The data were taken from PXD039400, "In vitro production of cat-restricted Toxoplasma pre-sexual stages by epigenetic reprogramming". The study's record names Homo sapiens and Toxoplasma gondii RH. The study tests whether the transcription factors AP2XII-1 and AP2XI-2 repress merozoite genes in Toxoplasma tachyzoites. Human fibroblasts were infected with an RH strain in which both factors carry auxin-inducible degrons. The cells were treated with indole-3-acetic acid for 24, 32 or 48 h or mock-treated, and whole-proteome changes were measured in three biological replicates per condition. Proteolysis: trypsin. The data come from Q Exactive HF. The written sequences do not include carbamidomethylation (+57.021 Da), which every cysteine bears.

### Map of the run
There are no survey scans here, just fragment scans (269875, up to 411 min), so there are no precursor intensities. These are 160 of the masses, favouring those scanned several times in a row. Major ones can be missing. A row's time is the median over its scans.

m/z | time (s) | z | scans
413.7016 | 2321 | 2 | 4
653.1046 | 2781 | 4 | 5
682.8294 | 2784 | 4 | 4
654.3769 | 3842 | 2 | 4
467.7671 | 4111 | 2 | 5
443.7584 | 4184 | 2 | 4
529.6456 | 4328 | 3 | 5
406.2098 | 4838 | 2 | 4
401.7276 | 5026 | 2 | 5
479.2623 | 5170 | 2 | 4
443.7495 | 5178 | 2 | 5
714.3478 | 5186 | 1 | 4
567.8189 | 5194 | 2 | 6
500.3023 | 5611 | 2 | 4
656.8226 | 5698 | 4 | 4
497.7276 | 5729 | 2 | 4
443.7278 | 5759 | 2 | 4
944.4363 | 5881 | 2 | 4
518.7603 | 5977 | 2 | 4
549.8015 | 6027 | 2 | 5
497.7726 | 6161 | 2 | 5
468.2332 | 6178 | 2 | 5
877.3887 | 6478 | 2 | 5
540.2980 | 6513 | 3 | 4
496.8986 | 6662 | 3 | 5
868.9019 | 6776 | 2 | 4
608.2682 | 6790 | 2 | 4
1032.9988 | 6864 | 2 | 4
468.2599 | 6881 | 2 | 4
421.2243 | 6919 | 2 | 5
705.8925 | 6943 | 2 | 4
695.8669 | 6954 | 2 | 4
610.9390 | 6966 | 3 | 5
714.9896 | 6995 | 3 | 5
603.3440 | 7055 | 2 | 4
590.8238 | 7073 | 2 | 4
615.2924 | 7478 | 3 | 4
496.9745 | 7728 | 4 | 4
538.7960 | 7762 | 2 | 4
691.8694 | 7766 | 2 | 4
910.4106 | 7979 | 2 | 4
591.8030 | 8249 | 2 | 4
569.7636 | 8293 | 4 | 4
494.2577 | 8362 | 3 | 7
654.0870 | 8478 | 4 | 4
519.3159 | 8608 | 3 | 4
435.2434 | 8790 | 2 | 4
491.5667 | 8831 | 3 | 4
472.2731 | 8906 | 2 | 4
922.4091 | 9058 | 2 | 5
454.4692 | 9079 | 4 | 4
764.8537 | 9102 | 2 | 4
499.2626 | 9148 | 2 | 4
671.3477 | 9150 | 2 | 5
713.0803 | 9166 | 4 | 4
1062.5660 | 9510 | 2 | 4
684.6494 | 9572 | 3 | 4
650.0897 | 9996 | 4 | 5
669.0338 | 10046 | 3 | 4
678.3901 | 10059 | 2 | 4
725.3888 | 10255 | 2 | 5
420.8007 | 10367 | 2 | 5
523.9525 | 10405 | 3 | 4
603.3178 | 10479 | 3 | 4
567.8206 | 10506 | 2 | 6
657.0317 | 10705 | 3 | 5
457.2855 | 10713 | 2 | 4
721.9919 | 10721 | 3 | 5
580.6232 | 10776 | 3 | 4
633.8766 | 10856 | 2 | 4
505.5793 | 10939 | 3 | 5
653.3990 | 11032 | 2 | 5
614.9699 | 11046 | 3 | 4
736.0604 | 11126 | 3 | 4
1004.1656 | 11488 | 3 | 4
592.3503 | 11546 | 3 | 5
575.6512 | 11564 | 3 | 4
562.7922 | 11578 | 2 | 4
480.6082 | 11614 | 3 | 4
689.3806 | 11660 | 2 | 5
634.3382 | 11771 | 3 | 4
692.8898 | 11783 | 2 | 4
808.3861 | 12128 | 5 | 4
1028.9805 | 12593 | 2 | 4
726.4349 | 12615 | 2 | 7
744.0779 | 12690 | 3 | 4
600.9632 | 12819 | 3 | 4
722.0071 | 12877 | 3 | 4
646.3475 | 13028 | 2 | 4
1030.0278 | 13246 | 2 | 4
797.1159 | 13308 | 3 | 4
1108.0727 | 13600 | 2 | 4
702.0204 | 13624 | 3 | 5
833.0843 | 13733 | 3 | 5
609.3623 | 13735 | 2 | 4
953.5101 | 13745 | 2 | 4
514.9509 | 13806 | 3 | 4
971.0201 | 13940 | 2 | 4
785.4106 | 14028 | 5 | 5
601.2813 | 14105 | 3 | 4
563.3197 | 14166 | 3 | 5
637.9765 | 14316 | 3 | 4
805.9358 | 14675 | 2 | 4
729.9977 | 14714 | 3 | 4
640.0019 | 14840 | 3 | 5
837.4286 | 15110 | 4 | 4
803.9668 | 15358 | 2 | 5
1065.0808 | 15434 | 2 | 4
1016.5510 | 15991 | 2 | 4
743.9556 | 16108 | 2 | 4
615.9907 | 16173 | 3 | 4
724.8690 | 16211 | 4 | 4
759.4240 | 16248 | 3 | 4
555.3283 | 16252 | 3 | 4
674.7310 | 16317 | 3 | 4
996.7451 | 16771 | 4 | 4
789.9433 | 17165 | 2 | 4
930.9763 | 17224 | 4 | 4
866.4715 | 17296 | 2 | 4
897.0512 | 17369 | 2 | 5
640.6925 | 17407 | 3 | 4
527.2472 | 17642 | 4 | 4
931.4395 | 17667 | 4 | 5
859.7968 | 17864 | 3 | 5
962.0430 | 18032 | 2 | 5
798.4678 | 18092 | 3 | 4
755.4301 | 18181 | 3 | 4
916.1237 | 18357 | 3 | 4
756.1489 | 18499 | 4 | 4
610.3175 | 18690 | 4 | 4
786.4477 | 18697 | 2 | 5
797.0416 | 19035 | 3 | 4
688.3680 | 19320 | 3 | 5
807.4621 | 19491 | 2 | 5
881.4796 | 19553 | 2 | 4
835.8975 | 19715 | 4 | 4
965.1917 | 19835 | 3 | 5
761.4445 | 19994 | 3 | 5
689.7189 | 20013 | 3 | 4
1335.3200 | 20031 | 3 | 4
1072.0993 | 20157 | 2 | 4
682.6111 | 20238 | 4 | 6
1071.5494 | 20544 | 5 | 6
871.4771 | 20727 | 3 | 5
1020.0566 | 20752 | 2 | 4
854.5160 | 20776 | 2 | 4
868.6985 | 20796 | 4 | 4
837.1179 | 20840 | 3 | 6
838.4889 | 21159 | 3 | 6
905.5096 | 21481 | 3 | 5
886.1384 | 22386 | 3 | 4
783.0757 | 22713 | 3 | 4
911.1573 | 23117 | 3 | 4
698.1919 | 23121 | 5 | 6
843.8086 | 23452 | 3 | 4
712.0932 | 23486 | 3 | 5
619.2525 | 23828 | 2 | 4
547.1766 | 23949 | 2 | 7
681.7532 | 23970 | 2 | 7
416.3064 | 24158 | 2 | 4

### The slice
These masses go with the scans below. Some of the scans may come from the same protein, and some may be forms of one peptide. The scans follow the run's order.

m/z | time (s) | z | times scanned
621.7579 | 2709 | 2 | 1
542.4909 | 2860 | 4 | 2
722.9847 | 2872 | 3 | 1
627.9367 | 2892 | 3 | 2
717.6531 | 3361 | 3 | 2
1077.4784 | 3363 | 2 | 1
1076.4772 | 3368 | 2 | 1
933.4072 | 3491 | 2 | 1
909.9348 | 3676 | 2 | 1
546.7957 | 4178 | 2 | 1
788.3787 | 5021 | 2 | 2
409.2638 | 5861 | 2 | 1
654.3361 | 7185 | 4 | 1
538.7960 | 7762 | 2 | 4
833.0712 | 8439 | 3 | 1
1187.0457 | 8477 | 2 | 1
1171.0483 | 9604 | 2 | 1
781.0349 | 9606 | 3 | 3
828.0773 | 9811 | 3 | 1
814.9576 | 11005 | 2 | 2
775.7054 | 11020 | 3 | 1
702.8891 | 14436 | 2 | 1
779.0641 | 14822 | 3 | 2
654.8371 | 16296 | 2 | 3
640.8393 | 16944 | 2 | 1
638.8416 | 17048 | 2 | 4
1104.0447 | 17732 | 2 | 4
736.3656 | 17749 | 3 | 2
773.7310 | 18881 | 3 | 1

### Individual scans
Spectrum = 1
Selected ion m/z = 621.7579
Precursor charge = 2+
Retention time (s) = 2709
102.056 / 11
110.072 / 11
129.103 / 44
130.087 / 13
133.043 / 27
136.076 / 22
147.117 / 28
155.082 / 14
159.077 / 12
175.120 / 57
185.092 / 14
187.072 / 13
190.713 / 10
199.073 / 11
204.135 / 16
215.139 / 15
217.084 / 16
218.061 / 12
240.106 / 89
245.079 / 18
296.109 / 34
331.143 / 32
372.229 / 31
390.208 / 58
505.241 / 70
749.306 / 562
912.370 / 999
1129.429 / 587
Peptide call: LGCYEDDTNR
Est. probability: 0.99
Protein: Heat shock protein 90, putative (BN1205_104350, B9QJS4, Toxoplasma gondii)
Peaks accounted for: 102.056: E immonium, 133.043: C(cam) immonium, 136.076: Y immonium, 175.120: y1+, 199.073: int(DT-H2O), 217.084: int(DT), 218.061: int(GC), 245.079: int(ED), 331.143: b3+, 390.208: y3+, 505.241: y4+, 749.306: y6+, 912.370: y7+, 1129.429: y9+

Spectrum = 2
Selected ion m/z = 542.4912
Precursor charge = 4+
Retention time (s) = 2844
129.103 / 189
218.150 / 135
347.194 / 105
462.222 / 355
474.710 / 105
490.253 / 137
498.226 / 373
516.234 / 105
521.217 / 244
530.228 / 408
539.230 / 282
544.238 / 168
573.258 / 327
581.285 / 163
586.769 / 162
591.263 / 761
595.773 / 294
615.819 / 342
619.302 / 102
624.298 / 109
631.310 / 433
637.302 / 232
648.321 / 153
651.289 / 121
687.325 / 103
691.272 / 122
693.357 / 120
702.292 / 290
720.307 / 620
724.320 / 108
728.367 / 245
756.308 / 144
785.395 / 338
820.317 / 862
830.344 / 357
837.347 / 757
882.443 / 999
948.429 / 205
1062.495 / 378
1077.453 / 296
Peptide call: EREEM(+15.99)EKELEQEEDEAK
Est. probability: 0.99
Protein: Heat shock protein 90, putative (BN1205_104350, B9QJS4, Toxoplasma gondii)
Peaks accounted for: 129.103: y1-H2O+, 218.150: y2+, 347.194: y3+, 462.222: y4+, 474.710: b7++, 530.228: b8-H2O++, 539.230: b8++, 544.238: b4+, 573.258: y5-H2O+, 586.769: b9-H2O++, 591.263: y5+, 595.773: b9++, 651.289: b10-H2O++, 691.272: b5+, 702.292: y6-H2O+, 720.307: y6+, 724.320: b11++, 820.317: b6+, 1077.453: b8+

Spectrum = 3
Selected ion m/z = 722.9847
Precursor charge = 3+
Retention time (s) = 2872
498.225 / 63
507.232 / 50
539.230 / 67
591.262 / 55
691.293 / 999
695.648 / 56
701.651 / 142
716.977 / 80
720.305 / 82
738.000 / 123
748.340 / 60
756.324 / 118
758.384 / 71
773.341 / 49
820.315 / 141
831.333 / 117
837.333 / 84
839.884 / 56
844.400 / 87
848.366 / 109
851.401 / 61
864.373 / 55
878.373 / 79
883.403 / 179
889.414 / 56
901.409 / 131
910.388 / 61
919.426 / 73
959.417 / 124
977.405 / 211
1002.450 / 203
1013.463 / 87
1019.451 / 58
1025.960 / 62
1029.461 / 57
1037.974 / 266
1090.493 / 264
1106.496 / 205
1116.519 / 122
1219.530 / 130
The same neutral mass as scan 2, in a different charge state and at about the same time. Shared peaks include scan 2's b6+, b8++, y5+ and y6+.
Peptide call: EREEM(+15.99)EKELEQEEDEAK
Est. probability: 0.99
Protein: Heat shock protein 90, putative (BN1205_104350, B9QJS4, Toxoplasma gondii)
Peaks accounted for: 539.230: b8++, 591.262: y5+, 701.651: prec-CH4SO+++, 716.977: prec-H2O+++, 720.305: y6+, 820.315: b6+, 831.333: y7-NH3+, 848.366: y7+, 977.405: y8+, 1019.451: y16++, 1090.493: y9+, 1219.530: y10+

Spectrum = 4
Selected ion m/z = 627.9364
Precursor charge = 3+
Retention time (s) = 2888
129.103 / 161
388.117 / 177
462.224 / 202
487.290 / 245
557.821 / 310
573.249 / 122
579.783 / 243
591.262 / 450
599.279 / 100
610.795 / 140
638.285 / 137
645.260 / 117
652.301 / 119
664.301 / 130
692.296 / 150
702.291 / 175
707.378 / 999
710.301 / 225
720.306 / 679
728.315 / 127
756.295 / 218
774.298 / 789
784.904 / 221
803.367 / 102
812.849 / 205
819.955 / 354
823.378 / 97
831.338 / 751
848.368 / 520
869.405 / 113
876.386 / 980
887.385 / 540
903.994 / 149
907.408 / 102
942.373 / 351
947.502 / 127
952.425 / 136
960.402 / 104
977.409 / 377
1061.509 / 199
Against scan 3, the neutral mass is about 285.14 Da lighter. Recurring here: that scan's y5+, y6+, y7+ and y8+.
Peptide call: EEM(+15.99)EKELEQEEDEAK
Est. probability: 0.90
Protein: Heat shock protein 90, putative (BN1205_104350, B9QJS4, Toxoplasma gondii)
Peaks accounted for: 129.103: y1-H2O+, 388.117: b3-H2O+, 462.224: y4+, 573.249: y5-H2O+, 591.262: y5+, 645.260: b5-H2O+, 702.291: y6-H2O+, 720.306: y6+, 728.315: b6-CH4SO+, 774.298: b6-H2O+, 831.338: y7-NH3+, 848.368: y7+, 887.385: b7-H2O+, 977.409: y8+

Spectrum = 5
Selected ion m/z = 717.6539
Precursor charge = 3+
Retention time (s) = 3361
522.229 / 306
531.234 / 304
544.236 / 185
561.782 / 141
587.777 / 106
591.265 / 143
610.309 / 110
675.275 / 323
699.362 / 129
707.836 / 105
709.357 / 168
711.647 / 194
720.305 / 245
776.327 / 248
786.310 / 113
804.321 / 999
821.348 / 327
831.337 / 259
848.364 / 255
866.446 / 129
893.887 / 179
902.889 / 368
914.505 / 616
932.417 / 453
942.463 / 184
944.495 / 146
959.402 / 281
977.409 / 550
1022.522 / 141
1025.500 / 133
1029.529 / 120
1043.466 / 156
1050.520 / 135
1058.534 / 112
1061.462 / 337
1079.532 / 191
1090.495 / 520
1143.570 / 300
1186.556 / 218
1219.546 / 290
Relative to scan 3, the neutral mass is about 15.99 Da lighter. Recurring here: scan 3's y5+, y6+, y7+, y8+, y9+ and y10+. Moved by the same mass, divided by the ion's charge: that scan's b6+ to 804.321, b8++ to 531.234.
Peptide call: EREEMEKELEQEEDEAK
Est. probability: 0.99
Protein: Heat shock protein 90, putative (BN1205_104350, B9QJS4, Toxoplasma gondii)
Peaks accounted for: 522.229: b8-H2O++, 531.234: b8++, 544.236: b4+, 587.777: b9++, 591.265: y5+, 675.275: b5+, 711.647: prec-H2O+++, 720.305: y6+, 776.327: a6+, 786.310: b6-H2O+, 804.321: b6+, 831.337: y7-NH3+, 848.364: y7+, 893.887: b14-H2O++, 902.889: b14++, 932.417: b7+, 959.402: y8-H2O+, 977.409: y8+, 1061.462: b8+, 1090.495: y9+, 1219.546: y10+

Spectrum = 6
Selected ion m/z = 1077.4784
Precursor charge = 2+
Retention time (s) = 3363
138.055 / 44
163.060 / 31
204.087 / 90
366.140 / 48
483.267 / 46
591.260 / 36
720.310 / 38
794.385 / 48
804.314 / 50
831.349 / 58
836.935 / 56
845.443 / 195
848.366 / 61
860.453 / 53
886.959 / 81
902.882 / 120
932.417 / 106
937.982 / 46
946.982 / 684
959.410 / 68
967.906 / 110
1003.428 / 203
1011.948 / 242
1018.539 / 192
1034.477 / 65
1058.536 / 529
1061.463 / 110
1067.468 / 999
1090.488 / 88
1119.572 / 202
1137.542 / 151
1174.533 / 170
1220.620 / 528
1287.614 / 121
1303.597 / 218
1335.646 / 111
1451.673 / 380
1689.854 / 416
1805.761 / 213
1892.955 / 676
Peptide call: EREEMEKELEQEEDEAK isolated at M+3
Est. probability: 0.99
Protein: Heat shock protein 90, putative (BN1205_104350, B9QJS4, Toxoplasma gondii)
Peaks accounted for: 591.260: y5+, 720.310: y6+, 804.314: b6+, 831.349: y7-NH3+, 848.366: y7+, 902.882: b14++, 932.417: b7+, 959.410: y8-H2O+, 1061.463: b8+, 1067.468: prec-NH3++, 1090.488: y9+, 1174.533: b9+, 1303.597: b10+

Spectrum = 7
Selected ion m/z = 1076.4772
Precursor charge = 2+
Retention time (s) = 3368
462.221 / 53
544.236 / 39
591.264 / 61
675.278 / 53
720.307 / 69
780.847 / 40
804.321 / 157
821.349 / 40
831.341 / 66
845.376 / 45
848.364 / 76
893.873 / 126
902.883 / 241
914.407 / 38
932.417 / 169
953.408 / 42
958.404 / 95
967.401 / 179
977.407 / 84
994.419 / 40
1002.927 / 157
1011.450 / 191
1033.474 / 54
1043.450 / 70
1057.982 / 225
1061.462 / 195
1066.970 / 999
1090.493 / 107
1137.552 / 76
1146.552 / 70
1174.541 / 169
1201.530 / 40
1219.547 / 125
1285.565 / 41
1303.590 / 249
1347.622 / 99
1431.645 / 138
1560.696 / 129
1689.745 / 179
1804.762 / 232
Peptide call: EREEMEKELEQEEDEAK isolated at M+1
Est. probability: 0.99
Protein: Heat shock protein 90, putative (BN1205_104350, B9QJS4, Toxoplasma gondii)
Peaks accounted for: 462.221: y4+, 544.236: b4+, 591.264: y5+, 675.278: b5+, 720.307: y6+, 780.847: b12++, 804.321: b6+, 831.341: y7-NH3+, 845.376: b13++, 848.364: y7+, 893.873: b14-H2O++, 902.883: b14++, 914.407: b7-H2O+, 932.417: b7+, 958.404: b15-H2O++, 967.401: b15++, 977.407: y8+, 994.419: b16-NH3++, 1002.927: b16++, 1011.450: y16++, 1043.450: b8-H2O+, 1061.462: b8+, 1066.970: prec-H2O++, 1090.493: y9+, 1146.552: a9+, 1174.541: b9+, 1201.530: y10-H2O+, 1219.547: y10+, 1285.565: b10-H2O+, 1303.590: b10+, 1347.622: y11+, 1431.645: b11+, 1560.696: b12+, 1689.745: b13+, 1804.762: b14+

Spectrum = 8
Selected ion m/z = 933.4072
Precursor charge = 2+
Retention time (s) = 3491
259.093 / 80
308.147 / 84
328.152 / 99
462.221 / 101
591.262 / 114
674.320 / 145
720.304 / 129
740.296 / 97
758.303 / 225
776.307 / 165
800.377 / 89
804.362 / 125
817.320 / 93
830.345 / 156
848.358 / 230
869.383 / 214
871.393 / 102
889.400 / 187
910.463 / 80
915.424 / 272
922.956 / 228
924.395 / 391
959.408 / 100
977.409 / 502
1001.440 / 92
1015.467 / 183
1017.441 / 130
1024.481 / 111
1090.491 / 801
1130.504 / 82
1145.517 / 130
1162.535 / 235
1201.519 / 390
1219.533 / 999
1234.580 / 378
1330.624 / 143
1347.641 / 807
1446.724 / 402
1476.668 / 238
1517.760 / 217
Compared with scan 4, the neutral mass is about 15.99 Da lighter. The peaks in common include that scan's y4+, y5+, y6+, y7+ and y8+.
Peptide call: EEMEKELEQEEDEAK
Est. probability: 0.99
Protein: Heat shock protein 90, putative (BN1205_104350, B9QJS4, Toxoplasma gondii)
Peaks accounted for: 259.093: b2+, 462.221: y4+, 591.262: y5+, 674.320: y11++, 720.304: y6+, 758.303: b6-H2O+, 776.307: b6+, 804.362: y13++, 830.345: y7-H2O+, 848.358: y7+, 871.393: b7-H2O+, 889.400: b7+, 924.395: prec-H2O++, 959.408: y8-H2O+, 977.409: y8+, 1090.491: y9+, 1201.519: y10-H2O+, 1219.533: y10+, 1347.641: y11+, 1476.668: y12+

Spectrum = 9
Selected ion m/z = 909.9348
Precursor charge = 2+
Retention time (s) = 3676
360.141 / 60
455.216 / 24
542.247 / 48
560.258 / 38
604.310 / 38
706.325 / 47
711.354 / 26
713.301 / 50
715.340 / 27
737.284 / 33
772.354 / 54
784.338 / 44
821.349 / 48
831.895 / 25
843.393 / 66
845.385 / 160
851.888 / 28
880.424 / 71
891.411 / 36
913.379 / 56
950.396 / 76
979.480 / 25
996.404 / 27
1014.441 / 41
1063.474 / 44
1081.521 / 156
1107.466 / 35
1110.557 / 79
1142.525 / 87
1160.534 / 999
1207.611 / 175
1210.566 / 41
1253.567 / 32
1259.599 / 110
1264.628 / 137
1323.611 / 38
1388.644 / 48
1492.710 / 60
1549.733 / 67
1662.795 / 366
Peptide call: TVTEEVPIEDEEAETK
Est. probability: 0.90
Protein: Heat shock protein 90, putative (BN1205_104350, B9QJS4, Toxoplasma gondii)
Peaks accounted for: 360.141: int(TEE), 455.216: int(EEVP), 542.247: b5-H2O+, 560.258: b5+, 706.325: y6+, 713.301: int(PIEDEE), 821.349: y7+, 950.396: y8+, 1063.474: y9+, 1142.525: y10-H2O+, 1160.534: y10+, 1259.599: y11+, 1388.644: y12+

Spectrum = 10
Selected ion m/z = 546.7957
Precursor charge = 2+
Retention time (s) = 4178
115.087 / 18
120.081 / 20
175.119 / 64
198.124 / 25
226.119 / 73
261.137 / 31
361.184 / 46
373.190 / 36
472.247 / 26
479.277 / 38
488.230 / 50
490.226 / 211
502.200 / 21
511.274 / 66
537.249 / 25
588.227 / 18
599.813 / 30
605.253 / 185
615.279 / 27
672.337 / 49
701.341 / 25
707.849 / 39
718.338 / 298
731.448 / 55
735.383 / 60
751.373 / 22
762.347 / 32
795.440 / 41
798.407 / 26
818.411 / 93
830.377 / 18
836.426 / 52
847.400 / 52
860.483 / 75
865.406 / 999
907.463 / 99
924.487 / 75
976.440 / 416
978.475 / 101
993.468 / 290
Peptide call: FLIIDEADR isolated at M+1
Est. probability: 0.90
Peaks accounted for: 120.081: F immonium, 175.119: y1+, 361.184: y3+, 490.226: y4+, 588.227: y5-NH3+, 605.253: y5+, 718.338: y6+

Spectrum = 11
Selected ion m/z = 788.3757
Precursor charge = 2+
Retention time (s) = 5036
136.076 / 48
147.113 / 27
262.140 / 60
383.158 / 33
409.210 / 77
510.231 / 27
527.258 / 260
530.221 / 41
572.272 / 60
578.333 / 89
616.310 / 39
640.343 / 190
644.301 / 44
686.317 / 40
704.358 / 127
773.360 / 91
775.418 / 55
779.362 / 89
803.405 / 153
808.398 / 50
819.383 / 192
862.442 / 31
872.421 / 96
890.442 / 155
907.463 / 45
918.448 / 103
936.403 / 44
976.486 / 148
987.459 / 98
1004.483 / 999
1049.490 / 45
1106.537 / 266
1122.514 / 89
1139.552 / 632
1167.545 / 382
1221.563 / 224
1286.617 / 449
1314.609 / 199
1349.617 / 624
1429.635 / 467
Peptide call: RAPSDIYSNYFDK
Est. probability: 0.99
Protein: Heat shock protein 90, putative (BN1205_104350, B9QJS4, Toxoplasma gondii)
Peaks accounted for: 136.076: Y immonium, 147.113: y1+, 262.140: y2+, 409.210: y3+, 510.231: b5-NH3+, 527.258: b5+, 572.272: y4+, 640.343: b6+, 686.317: y5+, 803.405: b7+, 862.442: a8+, 872.421: b8-H2O+, 890.442: b8+, 936.403: y7+, 976.486: a9+, 987.459: b9-NH3+, 1004.483: b9+, 1049.490: y8+, 1139.552: a10+, 1167.545: b10+, 1286.617: a11+, 1314.609: b11+, 1429.635: b12+
Apparently also in the isolation window: ILGADTSVDLEETGR/2 at m/z 788.40, with 704.358: y6+, 819.383: y7+, 1106.537: y10+, 1221.563: y11+, 1349.617: y13+

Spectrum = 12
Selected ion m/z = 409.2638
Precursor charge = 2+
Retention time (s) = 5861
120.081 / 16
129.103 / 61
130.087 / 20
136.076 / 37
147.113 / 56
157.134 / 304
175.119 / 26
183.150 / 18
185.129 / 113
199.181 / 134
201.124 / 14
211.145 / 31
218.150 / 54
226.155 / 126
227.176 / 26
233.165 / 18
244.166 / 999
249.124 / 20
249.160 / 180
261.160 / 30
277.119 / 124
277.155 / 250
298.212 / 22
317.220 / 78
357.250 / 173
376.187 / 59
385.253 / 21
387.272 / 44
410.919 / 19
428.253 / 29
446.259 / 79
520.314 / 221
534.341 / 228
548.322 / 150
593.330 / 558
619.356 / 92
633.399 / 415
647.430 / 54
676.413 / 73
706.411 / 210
Peptide call: ALLYIPK
Est. probability: 0.99
Protein: Heat shock protein 90, putative (BN1205_104350, B9QJS4, Toxoplasma gondii)
Peaks accounted for: 129.103: y1-H2O+, 130.087: y1-NH3+, 136.076: Y immonium, 147.113: y1+, 157.134: a2+, 183.150: int(IP-CO), 185.129: b2+, 199.181: int(LL-CO), 211.145: int(IP), 226.155: y2-H2O+, 227.176: int(LL), 244.166: y2+, 249.160: int(LY-CO), 277.155: int(LY), 298.212: b3+, 357.250: y3+, 520.314: y4+, 633.399: y5+

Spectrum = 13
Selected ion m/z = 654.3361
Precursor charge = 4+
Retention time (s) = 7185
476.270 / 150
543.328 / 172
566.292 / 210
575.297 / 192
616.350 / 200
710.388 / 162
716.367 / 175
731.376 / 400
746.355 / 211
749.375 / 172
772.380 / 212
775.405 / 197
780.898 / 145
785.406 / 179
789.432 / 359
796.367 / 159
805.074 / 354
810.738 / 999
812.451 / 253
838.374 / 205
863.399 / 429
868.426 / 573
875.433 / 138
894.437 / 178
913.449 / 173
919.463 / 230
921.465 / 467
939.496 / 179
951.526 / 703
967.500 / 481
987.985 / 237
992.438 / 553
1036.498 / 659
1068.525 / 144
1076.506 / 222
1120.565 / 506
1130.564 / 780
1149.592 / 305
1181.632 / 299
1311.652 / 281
Peptide call: AIWLRPKEEIEEKEYNEFYK
Est. probability: 0.75
Protein: Heat shock protein 90, putative (BN1205_104350, B9QJS4, Toxoplasma gondii), if the peptide is right
Peaks accounted for: 746.355: y11++, 810.738: y18+++, 863.399: y6+, 992.438: y7+

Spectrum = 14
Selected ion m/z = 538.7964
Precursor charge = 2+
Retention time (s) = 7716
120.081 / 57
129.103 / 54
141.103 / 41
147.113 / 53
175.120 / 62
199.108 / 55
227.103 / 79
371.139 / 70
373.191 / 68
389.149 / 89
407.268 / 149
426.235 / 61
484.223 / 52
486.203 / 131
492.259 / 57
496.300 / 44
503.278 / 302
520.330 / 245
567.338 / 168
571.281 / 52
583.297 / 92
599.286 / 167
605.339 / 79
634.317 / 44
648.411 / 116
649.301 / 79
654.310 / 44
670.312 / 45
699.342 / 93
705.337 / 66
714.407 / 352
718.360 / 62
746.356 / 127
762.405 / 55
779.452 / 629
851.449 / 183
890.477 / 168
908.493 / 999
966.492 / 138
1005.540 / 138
Peptide call: APEMQIFLK
Est. probability: 0.99
Protein: Heat shock protein 90, putative (BN1205_104350, B9QJS4, Toxoplasma gondii)
Peaks accounted for: 120.081: F immonium, 129.103: y1-H2O+, 141.103: a2+, 147.113: y1+, 199.108: int(PE-CO), 227.103: int(PE), 371.139: int(EMQ-H2O), 373.191: int(MQI), 389.149: int(EMQ), 407.268: y3+, 486.203: int(PEMQ), 503.278: y8++, 599.286: int(PEMQI), 648.411: y5+, 746.356: int(PEMQIF), 779.452: y6+, 890.477: y7-H2O+, 908.493: y7+, 1005.540: y8+

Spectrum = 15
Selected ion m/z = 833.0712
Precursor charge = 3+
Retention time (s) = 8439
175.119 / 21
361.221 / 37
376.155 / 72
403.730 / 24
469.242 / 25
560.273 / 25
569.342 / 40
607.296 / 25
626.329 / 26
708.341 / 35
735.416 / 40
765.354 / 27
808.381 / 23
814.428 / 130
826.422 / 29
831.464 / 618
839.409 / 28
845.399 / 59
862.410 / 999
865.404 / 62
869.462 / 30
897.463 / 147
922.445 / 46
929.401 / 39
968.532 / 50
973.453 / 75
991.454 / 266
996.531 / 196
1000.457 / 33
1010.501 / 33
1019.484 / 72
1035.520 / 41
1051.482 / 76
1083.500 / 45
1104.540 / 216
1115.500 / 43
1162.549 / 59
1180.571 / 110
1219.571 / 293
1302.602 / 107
Peptide call: RLVEAPCAVVASEWGYSAQM(+15.99)EK
Est. probability: 0.90
Protein: Heat shock protein 90, putative (BN1205_104350, B9QJS4, Toxoplasma gondii)
Peaks accounted for: 569.342: b5+, 808.381: y7-CH4SO+, 826.422: b7+, 865.404: y8-CH4SO+, 869.462: a8+, 897.463: b8+, 929.401: y8+, 968.532: a9+, 991.454: y18-H2O++, 996.531: b9+, 1000.457: y18++, 1051.482: y9-CH4SO+, 1115.500: y9+, 1162.549: y21-NH3++
Apparently also in the isolation window: AILM(+15.99)DLEPGTMDSVR/2 at m/z 832.41, with 175.119: y1+, 361.221: y3+, 560.273: b5+, 708.341: y6+, 765.354: y7+, 862.410: y8+, 1104.540: y10+, 1219.571: y11+

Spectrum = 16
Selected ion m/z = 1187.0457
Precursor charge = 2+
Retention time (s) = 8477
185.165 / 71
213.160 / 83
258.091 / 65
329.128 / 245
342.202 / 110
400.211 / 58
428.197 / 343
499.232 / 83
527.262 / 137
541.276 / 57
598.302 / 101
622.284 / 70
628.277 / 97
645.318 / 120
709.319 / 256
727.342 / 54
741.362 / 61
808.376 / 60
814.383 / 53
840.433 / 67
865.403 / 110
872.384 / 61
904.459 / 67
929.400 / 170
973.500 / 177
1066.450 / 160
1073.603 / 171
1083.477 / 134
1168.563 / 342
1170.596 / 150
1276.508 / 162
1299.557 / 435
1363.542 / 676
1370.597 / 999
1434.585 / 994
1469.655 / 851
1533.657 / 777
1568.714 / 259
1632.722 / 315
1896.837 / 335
Peptide call: LVEAPCAVVASEW(+31.99)GYSAQM(+15.99)EK
Est. probability: 0.85
Protein: Heat shock protein 90, putative (BN1205_104350, B9QJS4, Toxoplasma gondii)
Peaks accounted for: 185.165: a2+, 213.160: b2+, 258.091: int(PC), 329.128: int(APC), 342.202: b3+, 428.197: int(PCAV), 527.262: int(PCAVV), 598.302: int(PCAVVA), 622.284: y5+, 645.318: y6-CH4SO+, 709.319: y6+, 741.362: b7+, 840.433: b8+, 865.403: y8-CH4SO+, 872.384: y7+, 929.400: y8+, 1083.477: y9-CH4SO+, 1276.508: y10+, 1299.557: y11-CH4SO+, 1363.542: y11+, 1434.585: y12+, 1469.655: y13-CH4SO+, 1533.657: y13+, 1568.714: y14-CH4SO+, 1632.722: y14+, 1896.837: y17-CH4SO+

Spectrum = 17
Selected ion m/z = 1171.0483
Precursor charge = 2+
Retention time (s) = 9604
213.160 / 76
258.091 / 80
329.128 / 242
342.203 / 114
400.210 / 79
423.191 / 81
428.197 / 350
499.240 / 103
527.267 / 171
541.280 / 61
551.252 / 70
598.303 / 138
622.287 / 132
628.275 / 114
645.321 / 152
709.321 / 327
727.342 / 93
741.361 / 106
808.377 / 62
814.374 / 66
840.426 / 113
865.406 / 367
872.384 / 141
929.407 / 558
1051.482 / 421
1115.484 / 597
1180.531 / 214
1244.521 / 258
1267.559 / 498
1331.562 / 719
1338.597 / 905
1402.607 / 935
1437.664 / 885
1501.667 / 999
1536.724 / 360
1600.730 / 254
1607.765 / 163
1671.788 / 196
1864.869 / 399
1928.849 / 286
Compared with scan 16, the neutral mass is about 31.99 Da lighter. The peaks in common include that scan's b2+, b3+, b7+, b8+, y5+, y6+, y7+ and y8+. Shifted by that mass: scan 16's y10+ to 1244.521, y11+ to 1331.562, y12+ to 1402.607, y13+ to 1501.667, y14+ to 1600.730.
Peptide call: LVEAPCAVVASEWGYSAQM(+15.99)EK
Est. probability: 0.99
Protein: Heat shock protein 90, putative (BN1205_104350, B9QJS4, Toxoplasma gondii)
Peaks accounted for: 213.160: b2+, 258.091: int(PC), 329.128: int(APC), 342.203: b3+, 423.191: y3+, 428.197: int(PCAV), 527.267: int(PCAVV), 551.252: y4+, 598.303: int(PCAVVA), 622.287: y5+, 645.321: y6-CH4SO+, 709.321: y6+, 741.361: b7+, 840.426: b8+, 865.406: y8-CH4SO+, 872.384: y7+, 929.407: y8+, 1051.482: y9-CH4SO+, 1115.484: y9+, 1180.531: y10-CH4SO+, 1244.521: y10+, 1267.559: y11-CH4SO+, 1331.562: y11+, 1338.597: y12-CH4SO+, 1402.607: y12+, 1437.664: y13-CH4SO+, 1501.667: y13+, 1600.730: y14+, 1607.765: y15-CH4SO+, 1671.788: y15+, 1928.849: y17+

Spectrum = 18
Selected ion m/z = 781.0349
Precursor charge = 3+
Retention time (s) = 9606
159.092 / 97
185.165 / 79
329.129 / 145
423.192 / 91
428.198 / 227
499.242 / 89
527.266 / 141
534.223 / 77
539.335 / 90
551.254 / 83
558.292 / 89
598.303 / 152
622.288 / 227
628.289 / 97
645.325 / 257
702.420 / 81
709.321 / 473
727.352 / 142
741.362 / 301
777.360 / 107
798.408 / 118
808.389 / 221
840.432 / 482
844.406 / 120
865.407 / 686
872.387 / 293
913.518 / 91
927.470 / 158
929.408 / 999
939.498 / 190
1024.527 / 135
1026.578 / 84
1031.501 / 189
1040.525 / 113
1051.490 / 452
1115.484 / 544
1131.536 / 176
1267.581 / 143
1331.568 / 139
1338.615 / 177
The same neutral mass as scan 17, at another charge and at about the same time. The peaks in common include that scan's y3+, y4+, y5+, y6+, y7+, y8+, y9+ and y11+.
Peptide call: LVEAPCAVVASEWGYSAQM(+15.99)EK
Est. probability: 0.99
Protein: Heat shock protein 90, putative (BN1205_104350, B9QJS4, Toxoplasma gondii)
Peaks accounted for: 159.092: W immonium, 185.165: a2+, 329.129: int(APC), 423.192: y3+, 428.198: int(PCAV), 527.266: int(PCAVV), 534.223: y4-NH3+, 551.254: y4+, 558.292: y5-CH4SO+, 598.303: int(PCAVVA), 622.288: y5+, 645.325: y6-CH4SO+, 709.321: y6+, 741.362: b7+, 808.389: y7-CH4SO+, 840.432: b8+, 865.407: y8-CH4SO+, 872.387: y7+, 929.408: y8+, 939.498: b9+, 1051.490: y9-CH4SO+, 1115.484: y9+, 1331.568: y11+

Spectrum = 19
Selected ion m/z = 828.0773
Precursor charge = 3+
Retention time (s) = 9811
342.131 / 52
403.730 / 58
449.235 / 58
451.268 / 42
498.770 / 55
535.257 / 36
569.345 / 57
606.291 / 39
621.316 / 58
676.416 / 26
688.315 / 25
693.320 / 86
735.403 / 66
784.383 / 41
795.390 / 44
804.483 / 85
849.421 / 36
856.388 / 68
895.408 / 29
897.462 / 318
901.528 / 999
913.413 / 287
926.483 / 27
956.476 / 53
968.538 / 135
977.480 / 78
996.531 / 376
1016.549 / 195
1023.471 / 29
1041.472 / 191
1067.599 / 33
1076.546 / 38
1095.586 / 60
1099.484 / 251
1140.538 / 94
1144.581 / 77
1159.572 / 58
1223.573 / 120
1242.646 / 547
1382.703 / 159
Peptide call: RLVEAPCAVVASEWGYSAQMEK isolated at M+1
Est. probability: 0.90
Protein: Heat shock protein 90, putative (BN1205_104350, B9QJS4, Toxoplasma gondii)
Peaks accounted for: 449.235: b8++, 498.770: b9++, 535.257: y4+, 569.345: b5+, 606.291: y5+, 693.320: y6+, 856.388: y7+, 895.408: y8-H2O+, 897.462: b8+, 913.413: y8+, 968.538: a9+, 996.531: b9+, 1067.599: a10+, 1095.586: b10+, 1099.484: y9+, 1382.703: b13+

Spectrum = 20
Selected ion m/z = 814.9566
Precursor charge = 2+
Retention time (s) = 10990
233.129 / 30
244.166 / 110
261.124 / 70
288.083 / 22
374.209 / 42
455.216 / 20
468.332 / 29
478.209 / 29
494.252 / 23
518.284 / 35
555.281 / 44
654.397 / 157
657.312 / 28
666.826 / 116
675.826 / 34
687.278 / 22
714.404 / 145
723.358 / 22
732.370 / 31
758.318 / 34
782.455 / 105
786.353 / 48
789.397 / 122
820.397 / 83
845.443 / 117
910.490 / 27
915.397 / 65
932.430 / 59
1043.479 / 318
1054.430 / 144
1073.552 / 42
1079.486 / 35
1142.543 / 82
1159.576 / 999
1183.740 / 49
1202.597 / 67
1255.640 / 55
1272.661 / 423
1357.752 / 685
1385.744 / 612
Peptide call: RVLVADQFDDLLPK
Est. probability: 0.90
Protein: Heat shock protein 90, putative (BN1205_104350, B9QJS4, Toxoplasma gondii)
Peaks accounted for: 244.166: y2+, 468.332: b4+, 654.397: b6+, 782.455: b7+, 1142.543: b10-NH3+, 1159.576: b10+, 1255.640: b11-NH3+, 1272.661: b11+, 1357.752: a12+, 1385.744: b12+
Apparently also in the isolation window: VWAHYEEQPVEEVMPVLEEK/3 at m/z 814.40, with 494.252: b4+, 518.284: y4+, 657.312: b5+, 714.404: y6+, 786.353: b6+, 845.443: y7+, 915.397: b7+, 1073.552: y9+, 1202.597: y10+

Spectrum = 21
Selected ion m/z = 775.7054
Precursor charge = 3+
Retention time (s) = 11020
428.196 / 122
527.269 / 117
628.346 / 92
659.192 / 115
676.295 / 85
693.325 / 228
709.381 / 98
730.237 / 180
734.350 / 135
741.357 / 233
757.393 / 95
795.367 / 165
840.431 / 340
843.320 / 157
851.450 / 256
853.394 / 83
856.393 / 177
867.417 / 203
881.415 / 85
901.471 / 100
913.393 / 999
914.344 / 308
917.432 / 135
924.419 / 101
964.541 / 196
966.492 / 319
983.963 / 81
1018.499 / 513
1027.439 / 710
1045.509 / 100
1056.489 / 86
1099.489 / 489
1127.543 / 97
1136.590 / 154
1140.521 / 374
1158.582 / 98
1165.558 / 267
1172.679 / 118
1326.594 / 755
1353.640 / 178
Against scan 17, the neutral mass is about 15.99 Da lighter. Shared peaks include that scan's b7+ and b8+. Shifted by that mass: that scan's y6+ to 693.325, y7+ to 856.393, y9+ to 1099.489.
Peptide call: LVEAPCAVVASEWGYSAQMEK
Est. probability: 0.90
Protein: Heat shock protein 90, putative (BN1205_104350, B9QJS4, Toxoplasma gondii)
Peaks accounted for: 428.196: int(PCAV), 527.269: int(PCAVV), 676.295: y6-NH3+, 693.325: y6+, 741.357: b7+, 840.431: b8+, 856.393: y7+, 913.393: y8+, 1099.489: y9+

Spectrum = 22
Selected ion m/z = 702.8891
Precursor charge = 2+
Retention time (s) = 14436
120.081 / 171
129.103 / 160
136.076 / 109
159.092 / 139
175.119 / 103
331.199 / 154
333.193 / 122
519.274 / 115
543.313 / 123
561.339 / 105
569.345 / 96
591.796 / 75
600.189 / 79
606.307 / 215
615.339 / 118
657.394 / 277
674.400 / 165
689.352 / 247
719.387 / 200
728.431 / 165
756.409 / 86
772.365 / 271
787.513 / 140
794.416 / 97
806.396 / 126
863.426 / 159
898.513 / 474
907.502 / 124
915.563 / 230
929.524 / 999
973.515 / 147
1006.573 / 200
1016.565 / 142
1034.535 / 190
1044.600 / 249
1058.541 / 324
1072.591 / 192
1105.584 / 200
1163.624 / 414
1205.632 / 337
Peptide call: KAFEPLLSWWK
Est. probability: 0.99
Protein: Heat shock protein 90, putative (BN1205_104350, B9QJS4, Toxoplasma gondii)
Peaks accounted for: 120.081: F immonium, 129.103: y1-H2O+, 159.092: W immonium, 333.193: y2+, 519.274: y3+, 606.307: y4+, 719.387: y5+, 929.524: y7+, 1072.591: b9+, 1205.632: y9+

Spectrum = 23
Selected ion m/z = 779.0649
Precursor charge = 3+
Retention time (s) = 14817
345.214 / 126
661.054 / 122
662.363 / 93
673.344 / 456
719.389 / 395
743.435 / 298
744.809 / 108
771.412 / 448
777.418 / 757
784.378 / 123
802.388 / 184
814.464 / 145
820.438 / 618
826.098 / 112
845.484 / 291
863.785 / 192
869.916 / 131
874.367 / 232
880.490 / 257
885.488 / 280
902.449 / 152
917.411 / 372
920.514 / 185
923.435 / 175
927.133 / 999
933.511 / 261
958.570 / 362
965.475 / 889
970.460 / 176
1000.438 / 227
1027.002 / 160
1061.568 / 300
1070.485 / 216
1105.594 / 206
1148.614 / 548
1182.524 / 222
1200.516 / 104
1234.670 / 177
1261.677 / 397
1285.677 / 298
Peptide call: KDIEVLFLLEAM(+15.99)DEPCIQR
Est. probability: 0.90
Protein: Heat shock protein 90, putative (BN1205_104350, B9QJS4, Toxoplasma gondii)
Peaks accounted for: 673.344: y5+, 784.378: y6-H2O+, 802.388: y6+, 845.484: b7+, 917.411: y7+, 958.570: b8+

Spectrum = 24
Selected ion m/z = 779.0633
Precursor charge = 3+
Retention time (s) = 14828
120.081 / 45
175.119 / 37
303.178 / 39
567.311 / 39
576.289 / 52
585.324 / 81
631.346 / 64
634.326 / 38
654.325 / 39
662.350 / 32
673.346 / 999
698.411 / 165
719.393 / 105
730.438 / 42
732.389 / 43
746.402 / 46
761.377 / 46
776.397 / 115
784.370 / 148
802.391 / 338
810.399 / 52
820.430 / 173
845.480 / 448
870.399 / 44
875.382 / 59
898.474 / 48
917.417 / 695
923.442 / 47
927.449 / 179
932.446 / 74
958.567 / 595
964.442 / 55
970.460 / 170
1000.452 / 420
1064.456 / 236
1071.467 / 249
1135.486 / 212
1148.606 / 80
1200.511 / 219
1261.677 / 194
The same precursor as scan 23 and at about the same time. Recurring here: that scan's b7+, b8+, y5+, y6+ and y7+.
Peptide call: KDIEVLFLLEAM(+15.99)DEPCIQR
Est. probability: 0.99
Protein: Heat shock protein 90, putative (BN1205_104350, B9QJS4, Toxoplasma gondii)
Peaks accounted for: 120.081: F immonium, 175.119: y1+, 303.178: y2+, 567.311: b5-H2O+, 576.289: y4+, 585.324: b5+, 673.346: y5+, 698.411: b6+, 784.370: y6-H2O+, 802.391: y6+, 845.480: b7+, 917.417: y7+, 958.567: b8+, 1000.452: y8-CH4SO+, 1064.456: y8+, 1135.486: y9+

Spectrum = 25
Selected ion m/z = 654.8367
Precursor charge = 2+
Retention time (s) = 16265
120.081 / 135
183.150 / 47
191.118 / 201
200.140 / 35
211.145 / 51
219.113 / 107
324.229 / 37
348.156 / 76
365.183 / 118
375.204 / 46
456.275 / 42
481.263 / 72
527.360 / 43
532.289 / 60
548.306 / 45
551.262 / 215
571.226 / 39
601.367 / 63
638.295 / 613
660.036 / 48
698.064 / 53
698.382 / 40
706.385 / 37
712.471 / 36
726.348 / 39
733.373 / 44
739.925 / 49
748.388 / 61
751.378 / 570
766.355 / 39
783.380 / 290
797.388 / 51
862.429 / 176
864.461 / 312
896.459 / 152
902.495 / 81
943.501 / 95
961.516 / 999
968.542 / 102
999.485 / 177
Peptide call: AFEPLLSWW(+31.99)K
Est. probability: 0.90
Protein: Heat shock protein 90, putative (BN1205_104350, B9QJS4, Toxoplasma gondii)
Peaks accounted for: 120.081: F immonium, 183.150: int(PL-CO), 191.118: a2+, 211.145: int(PL), 219.113: b2+, 324.229: int(PLL), 348.156: b3+, 365.183: y2+, 481.263: y7++, 551.262: y3+, 638.295: y4+, 733.373: y5-H2O+, 751.378: y5+, 864.461: y6+, 943.501: y7-H2O+, 961.516: y7+

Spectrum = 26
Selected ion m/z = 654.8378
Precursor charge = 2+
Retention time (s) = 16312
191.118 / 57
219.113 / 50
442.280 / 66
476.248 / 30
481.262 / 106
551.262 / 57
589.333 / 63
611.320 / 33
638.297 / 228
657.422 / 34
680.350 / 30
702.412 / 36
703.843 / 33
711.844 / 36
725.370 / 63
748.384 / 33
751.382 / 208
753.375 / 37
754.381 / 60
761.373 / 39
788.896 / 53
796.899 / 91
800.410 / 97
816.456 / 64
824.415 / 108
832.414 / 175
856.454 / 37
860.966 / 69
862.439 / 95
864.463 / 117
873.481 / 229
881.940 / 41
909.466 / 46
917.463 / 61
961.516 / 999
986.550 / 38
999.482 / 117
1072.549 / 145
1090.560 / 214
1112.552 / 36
Peptide call: AFEPLLSWW(+31.99)K
Est. probability: 0.45
Close rivals: AFEPLLSW(+31.99)WK, probability 0.45
Positional isomers that this scan does not fully resolve.
Protein: Heat shock protein 90, putative (BN1205_104350, B9QJS4, Toxoplasma gondii)
Peaks accounted for (first sequence): 191.118: a2+, 219.113: b2+, 481.262: y7++, 551.262: y3+, 638.297: y4+, 751.382: y5+, 864.463: y6+, 961.516: y7+, 1072.549: y8-H2O+, 1090.560: y8+

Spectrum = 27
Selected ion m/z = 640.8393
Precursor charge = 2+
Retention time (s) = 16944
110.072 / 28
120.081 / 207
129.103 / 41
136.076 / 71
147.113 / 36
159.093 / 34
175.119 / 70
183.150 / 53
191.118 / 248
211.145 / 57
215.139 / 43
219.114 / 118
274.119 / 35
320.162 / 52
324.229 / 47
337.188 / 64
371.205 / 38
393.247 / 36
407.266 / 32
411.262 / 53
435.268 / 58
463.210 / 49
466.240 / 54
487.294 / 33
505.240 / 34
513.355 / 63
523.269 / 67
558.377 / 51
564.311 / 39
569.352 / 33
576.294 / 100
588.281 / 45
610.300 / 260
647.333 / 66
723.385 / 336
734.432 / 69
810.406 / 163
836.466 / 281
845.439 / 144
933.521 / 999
Relative to scan 25, this peptide measures about 27.99 Da lighter. Recurring here: that scan's b2+. Moved by the same mass: that scan's y2+ to 337.188, y3+ to 523.269, y4+ to 610.300, y5+ to 723.385, y6+ to 836.466.
Peptide call: AFEPLLSWW(+3.99)K
Est. probability: 0.90
Protein: Heat shock protein 90, putative (BN1205_104350, B9QJS4, Toxoplasma gondii)
Peaks accounted for: 120.081: F immonium, 129.103: y1-H2O+, 147.113: y1+, 159.093: W immonium, 183.150: int(PL-CO), 191.118: a2+, 211.145: int(PL), 219.114: b2+, 274.119: int(SW), 320.162: a3+, 324.229: int(PLL), 337.188: y2+, 411.262: int(PLLS), 523.269: y3+, 610.300: y4+, 723.385: y5+, 836.466: y6+, 933.521: y7+

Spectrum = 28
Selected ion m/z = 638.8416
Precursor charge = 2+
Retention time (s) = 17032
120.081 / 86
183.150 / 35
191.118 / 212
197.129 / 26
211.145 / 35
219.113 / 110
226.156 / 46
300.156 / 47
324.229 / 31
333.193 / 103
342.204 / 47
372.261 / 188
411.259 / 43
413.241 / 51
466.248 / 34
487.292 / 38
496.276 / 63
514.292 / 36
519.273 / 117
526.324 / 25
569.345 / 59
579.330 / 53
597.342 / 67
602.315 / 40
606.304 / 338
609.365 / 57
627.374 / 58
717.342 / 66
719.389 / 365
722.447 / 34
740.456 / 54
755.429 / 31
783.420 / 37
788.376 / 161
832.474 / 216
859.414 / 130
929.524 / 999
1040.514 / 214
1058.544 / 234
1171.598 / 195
Relative to scan 27, this peptide measures about 4.00 Da lighter. Recurring here: scan 27's b2+. Moved by the same mass: that scan's y2+ to 333.193, y3+ to 519.273, y4+ to 606.304, y5+ to 719.389, y6+ to 832.474.
Peptide call: AFEPLLSWWK
Est. probability: 0.99
Protein: Heat shock protein 90, putative (BN1205_104350, B9QJS4, Toxoplasma gondii)
Peaks accounted for: 120.081: F immonium, 183.150: int(PL-CO), 191.118: a2+, 211.145: int(PL), 219.113: b2+, 324.229: int(PLL), 333.193: y2+, 411.259: int(PLLS), 519.273: y3+, 597.342: int(PLLSW), 606.304: y4+, 719.389: y5+, 783.420: int(PLLSWW), 832.474: y6+, 929.524: y7+
Apparently also in the isolation window: LTAIDLLLQAAADDDPKK/3 at m/z 637.69, with 372.261: y3+, 487.292: y4+, 514.292: b5+, 602.315: y5+, 627.374: b6+, 717.342: y6+, 740.456: b7+, 788.376: y7+, 859.414: y8+, 1171.598: y11+

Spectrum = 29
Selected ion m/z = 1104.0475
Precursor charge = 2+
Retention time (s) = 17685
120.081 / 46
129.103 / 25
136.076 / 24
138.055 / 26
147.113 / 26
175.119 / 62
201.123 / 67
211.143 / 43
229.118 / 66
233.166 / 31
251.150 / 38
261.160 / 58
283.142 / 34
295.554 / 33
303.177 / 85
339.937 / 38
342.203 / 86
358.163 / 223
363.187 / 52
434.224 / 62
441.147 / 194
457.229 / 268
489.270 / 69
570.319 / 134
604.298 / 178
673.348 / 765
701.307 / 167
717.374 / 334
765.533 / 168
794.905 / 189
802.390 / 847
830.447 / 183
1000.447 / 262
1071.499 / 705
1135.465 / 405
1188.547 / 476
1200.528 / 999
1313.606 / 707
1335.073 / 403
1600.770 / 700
Compared with scan 24, this peptide measures about 128.09 Da lighter. Recurring here: scan 24's y1+, y2+, y5+ and y6+. Shifted by that mass: that scan's b5+ to 457.229 (b4+ here), b6+ to 570.319 (b5+ here).
Peptide call: DIEVLFLLEAM(+15.99)DEPCIQR
Est. probability: 0.99
Protein: Heat shock protein 90, putative (BN1205_104350, B9QJS4, Toxoplasma gondii)
Peaks accounted for: 120.081: F immonium, 175.119: y1+, 201.123: a2+, 229.118: b2+, 303.177: y2+, 342.203: int(IEV), 358.163: b3+, 457.229: b4+, 489.270: int(EVLF), 570.319: b5+, 673.348: y5+, 717.374: b6+, 802.390: y6+, 1000.447: y8-CH4SO+, 1200.528: y10-CH4SO+

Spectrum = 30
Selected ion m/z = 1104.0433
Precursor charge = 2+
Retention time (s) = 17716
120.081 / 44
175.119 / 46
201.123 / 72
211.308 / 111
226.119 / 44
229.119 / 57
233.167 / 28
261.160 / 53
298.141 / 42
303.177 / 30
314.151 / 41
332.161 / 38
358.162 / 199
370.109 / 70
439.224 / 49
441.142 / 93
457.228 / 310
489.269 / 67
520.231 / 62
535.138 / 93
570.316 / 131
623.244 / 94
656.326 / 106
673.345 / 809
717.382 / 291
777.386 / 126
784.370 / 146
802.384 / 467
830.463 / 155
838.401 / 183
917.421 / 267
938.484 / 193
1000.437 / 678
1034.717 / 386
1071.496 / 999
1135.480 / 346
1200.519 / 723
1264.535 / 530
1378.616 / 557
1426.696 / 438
The same precursor as scan 29. Shared peaks include that scan's b3+, b4+, b5+, b6+, y1+, y2+, y5+ and y6+.
Peptide call: DIEVLFLLEAM(+15.99)DEPCIQR
Est. probability: 0.99
Protein: Heat shock protein 90, putative (BN1205_104350, B9QJS4, Toxoplasma gondii)
Peaks accounted for: 120.081: F immonium, 175.119: y1+, 201.123: a2+, 229.119: b2+, 233.167: int(LF-CO), 261.160: int(LF), 303.177: y2+, 358.162: b3+, 439.224: b4-H2O+, 457.228: b4+, 489.269: int(EVLF), 570.316: b5+, 656.326: y5-NH3+, 673.345: y5+, 717.382: b6+, 784.370: y6-H2O+, 802.384: y6+, 830.463: b7+, 917.421: y7+, 1071.496: y9-CH4SO+, 1135.480: y9+, 1264.535: y10+, 1426.696: y12-CH4SO+

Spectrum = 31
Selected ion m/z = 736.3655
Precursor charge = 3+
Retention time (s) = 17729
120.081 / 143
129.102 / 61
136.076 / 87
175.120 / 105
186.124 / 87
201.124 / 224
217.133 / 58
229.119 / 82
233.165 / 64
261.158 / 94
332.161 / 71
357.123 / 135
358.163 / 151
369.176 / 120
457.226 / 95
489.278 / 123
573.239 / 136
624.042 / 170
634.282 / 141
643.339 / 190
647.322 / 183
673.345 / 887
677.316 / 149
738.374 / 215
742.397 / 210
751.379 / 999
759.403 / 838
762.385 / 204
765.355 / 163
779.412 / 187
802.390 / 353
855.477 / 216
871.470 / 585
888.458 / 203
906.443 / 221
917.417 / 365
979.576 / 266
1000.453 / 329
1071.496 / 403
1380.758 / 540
The same neutral mass as scan 30, at another charge and at about the same time. Shared peaks include scan 30's b2+, b3+, b4+, y1+, y5+, y6+ and y7+.
Peptide call: DIEVLFLLEAM(+15.99)DEPCIQR
Est. probability: 0.90
Protein: Heat shock protein 90, putative (BN1205_104350, B9QJS4, Toxoplasma gondii)
Peaks accounted for: 120.081: F immonium, 175.120: y1+, 201.124: a2+, 229.119: b2+, 358.163: b3+, 457.226: b4+, 673.345: y5+, 802.390: y6+, 917.417: y7+, 1000.453: y8-CH4SO+, 1071.496: y9-CH4SO+

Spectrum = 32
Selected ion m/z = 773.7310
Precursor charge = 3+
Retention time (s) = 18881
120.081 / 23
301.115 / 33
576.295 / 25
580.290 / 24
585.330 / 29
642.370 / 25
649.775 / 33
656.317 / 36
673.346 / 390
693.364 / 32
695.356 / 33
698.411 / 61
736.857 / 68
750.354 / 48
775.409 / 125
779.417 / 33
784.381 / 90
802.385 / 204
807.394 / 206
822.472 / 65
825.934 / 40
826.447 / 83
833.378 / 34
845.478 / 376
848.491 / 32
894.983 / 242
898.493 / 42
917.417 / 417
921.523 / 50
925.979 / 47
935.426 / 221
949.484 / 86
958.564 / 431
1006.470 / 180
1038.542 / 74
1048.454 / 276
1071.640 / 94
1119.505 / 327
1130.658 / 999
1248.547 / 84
Relative to scan 24, the neutral mass is about 16.00 Da lighter. The peaks in common include scan 24's b5+, b6+, b7+, b8+, y4+, y5+, y6+ and y7+. Shifted by that mass: that scan's y8+ to 1048.454, y9+ to 1119.505.
Peptide call: KDIEVLFLLEAMDEPCIQR
Est. probability: 0.99
Protein: Heat shock protein 90, putative (BN1205_104350, B9QJS4, Toxoplasma gondii)
Peaks accounted for: 120.081: F immonium, 576.295: y4+, 585.330: b5+, 656.317: y5-NH3+, 673.346: y5+, 693.364: b12-NH3++, 698.411: b6+, 784.381: y6-H2O+, 802.385: y6+, 845.478: b7+, 917.417: y7+, 958.564: b8+, 1038.542: y17++, 1048.454: y8+, 1071.640: b9+, 1119.505: y9+, 1248.547: y10+

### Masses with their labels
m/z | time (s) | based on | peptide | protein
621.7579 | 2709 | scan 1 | LGCYEDDTNR | Heat shock protein 90, putative (B9QJS4)
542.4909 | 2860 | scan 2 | EREEM(+15.99)EKELEQEEDEAK | Heat shock protein 90, putative (B9QJS4)
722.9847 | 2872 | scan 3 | EREEM(+15.99)EKELEQEEDEAK | Heat shock protein 90, putative (B9QJS4)
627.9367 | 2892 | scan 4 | EEM(+15.99)EKELEQEEDEAK | Heat shock protein 90, putative (B9QJS4)
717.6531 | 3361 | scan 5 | EREEMEKELEQEEDEAK | Heat shock protein 90, putative (B9QJS4)
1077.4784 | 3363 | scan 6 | EREEMEKELEQEEDEAK isolated at M+3 | Heat shock protein 90, putative (B9QJS4)
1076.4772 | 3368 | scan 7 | EREEMEKELEQEEDEAK isolated at M+1 | Heat shock protein 90, putative (B9QJS4)
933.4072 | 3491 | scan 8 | EEMEKELEQEEDEAK | Heat shock protein 90, putative (B9QJS4)
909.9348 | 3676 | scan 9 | TVTEEVPIEDEEAETK | Heat shock protein 90, putative (B9QJS4)
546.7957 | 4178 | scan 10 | FLIIDEADR isolated at M+1 | -
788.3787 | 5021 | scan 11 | RAPSDIYSNYFDK | Heat shock protein 90, putative (B9QJS4)
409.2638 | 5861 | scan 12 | ALLYIPK | Heat shock protein 90, putative (B9QJS4)
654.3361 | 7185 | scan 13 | AIWLRPKEEIEEKEYNEFYK (uncertain) | Heat shock protein 90, putative (B9QJS4), if the peptide is right
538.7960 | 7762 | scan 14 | APEMQIFLK | Heat shock protein 90, putative (B9QJS4)
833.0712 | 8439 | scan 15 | RLVEAPCAVVASEWGYSAQM(+15.99)EK | Heat shock protein 90, putative (B9QJS4)
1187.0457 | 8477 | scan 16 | LVEAPCAVVASEW(+31.99)GYSAQM(+15.99)EK | Heat shock protein 90, putative (B9QJS4)
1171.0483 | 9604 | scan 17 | LVEAPCAVVASEWGYSAQM(+15.99)EK | Heat shock protein 90, putative (B9QJS4)
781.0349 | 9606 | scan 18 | LVEAPCAVVASEWGYSAQM(+15.99)EK | Heat shock protein 90, putative (B9QJS4)
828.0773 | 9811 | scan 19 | RLVEAPCAVVASEWGYSAQMEK isolated at M+1 | Heat shock protein 90, putative (B9QJS4)
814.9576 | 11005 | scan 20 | RVLVADQFDDLLPK | Heat shock protein 90, putative (B9QJS4)
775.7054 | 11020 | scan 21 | LVEAPCAVVASEWGYSAQMEK | Heat shock protein 90, putative (B9QJS4)
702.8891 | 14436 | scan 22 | KAFEPLLSWWK | Heat shock protein 90, putative (B9QJS4)
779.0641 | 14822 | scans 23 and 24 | KDIEVLFLLEAM(+15.99)DEPCIQR | Heat shock protein 90, putative (B9QJS4)
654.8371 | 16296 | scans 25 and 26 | AFEPLLSWW(+31.99)K | Heat shock protein 90, putative (B9QJS4)
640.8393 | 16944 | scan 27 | AFEPLLSWW(+3.99)K | Heat shock protein 90, putative (B9QJS4)
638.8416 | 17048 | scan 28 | AFEPLLSWWK | Heat shock protein 90, putative (B9QJS4)
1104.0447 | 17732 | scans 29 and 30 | DIEVLFLLEAM(+15.99)DEPCIQR | Heat shock protein 90, putative (B9QJS4)
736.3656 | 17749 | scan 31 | DIEVLFLLEAM(+15.99)DEPCIQR | Heat shock protein 90, putative (B9QJS4)
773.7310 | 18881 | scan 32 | KDIEVLFLLEAMDEPCIQR | Heat shock protein 90, putative (B9QJS4)

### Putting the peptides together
- Scans 1, 2, 3, 4, 5, 6, 7, 8, 9, 11, 12, 14, 15, 16, 17, 18, 19, 20, 21, 22, 23, 24, 25, 26, 27, 28, 29, 30, 31 and 32: 14 peptides of Heat shock protein 90, putative (BN1205_104350, B9QJS4, Toxoplasma gondii). These scans cover residues 294-309, 402-421, 431-444, 498-514, 541-550, 600-627, 661-671 and 686-707 of its 847 residues. Scan 13 may belong here too.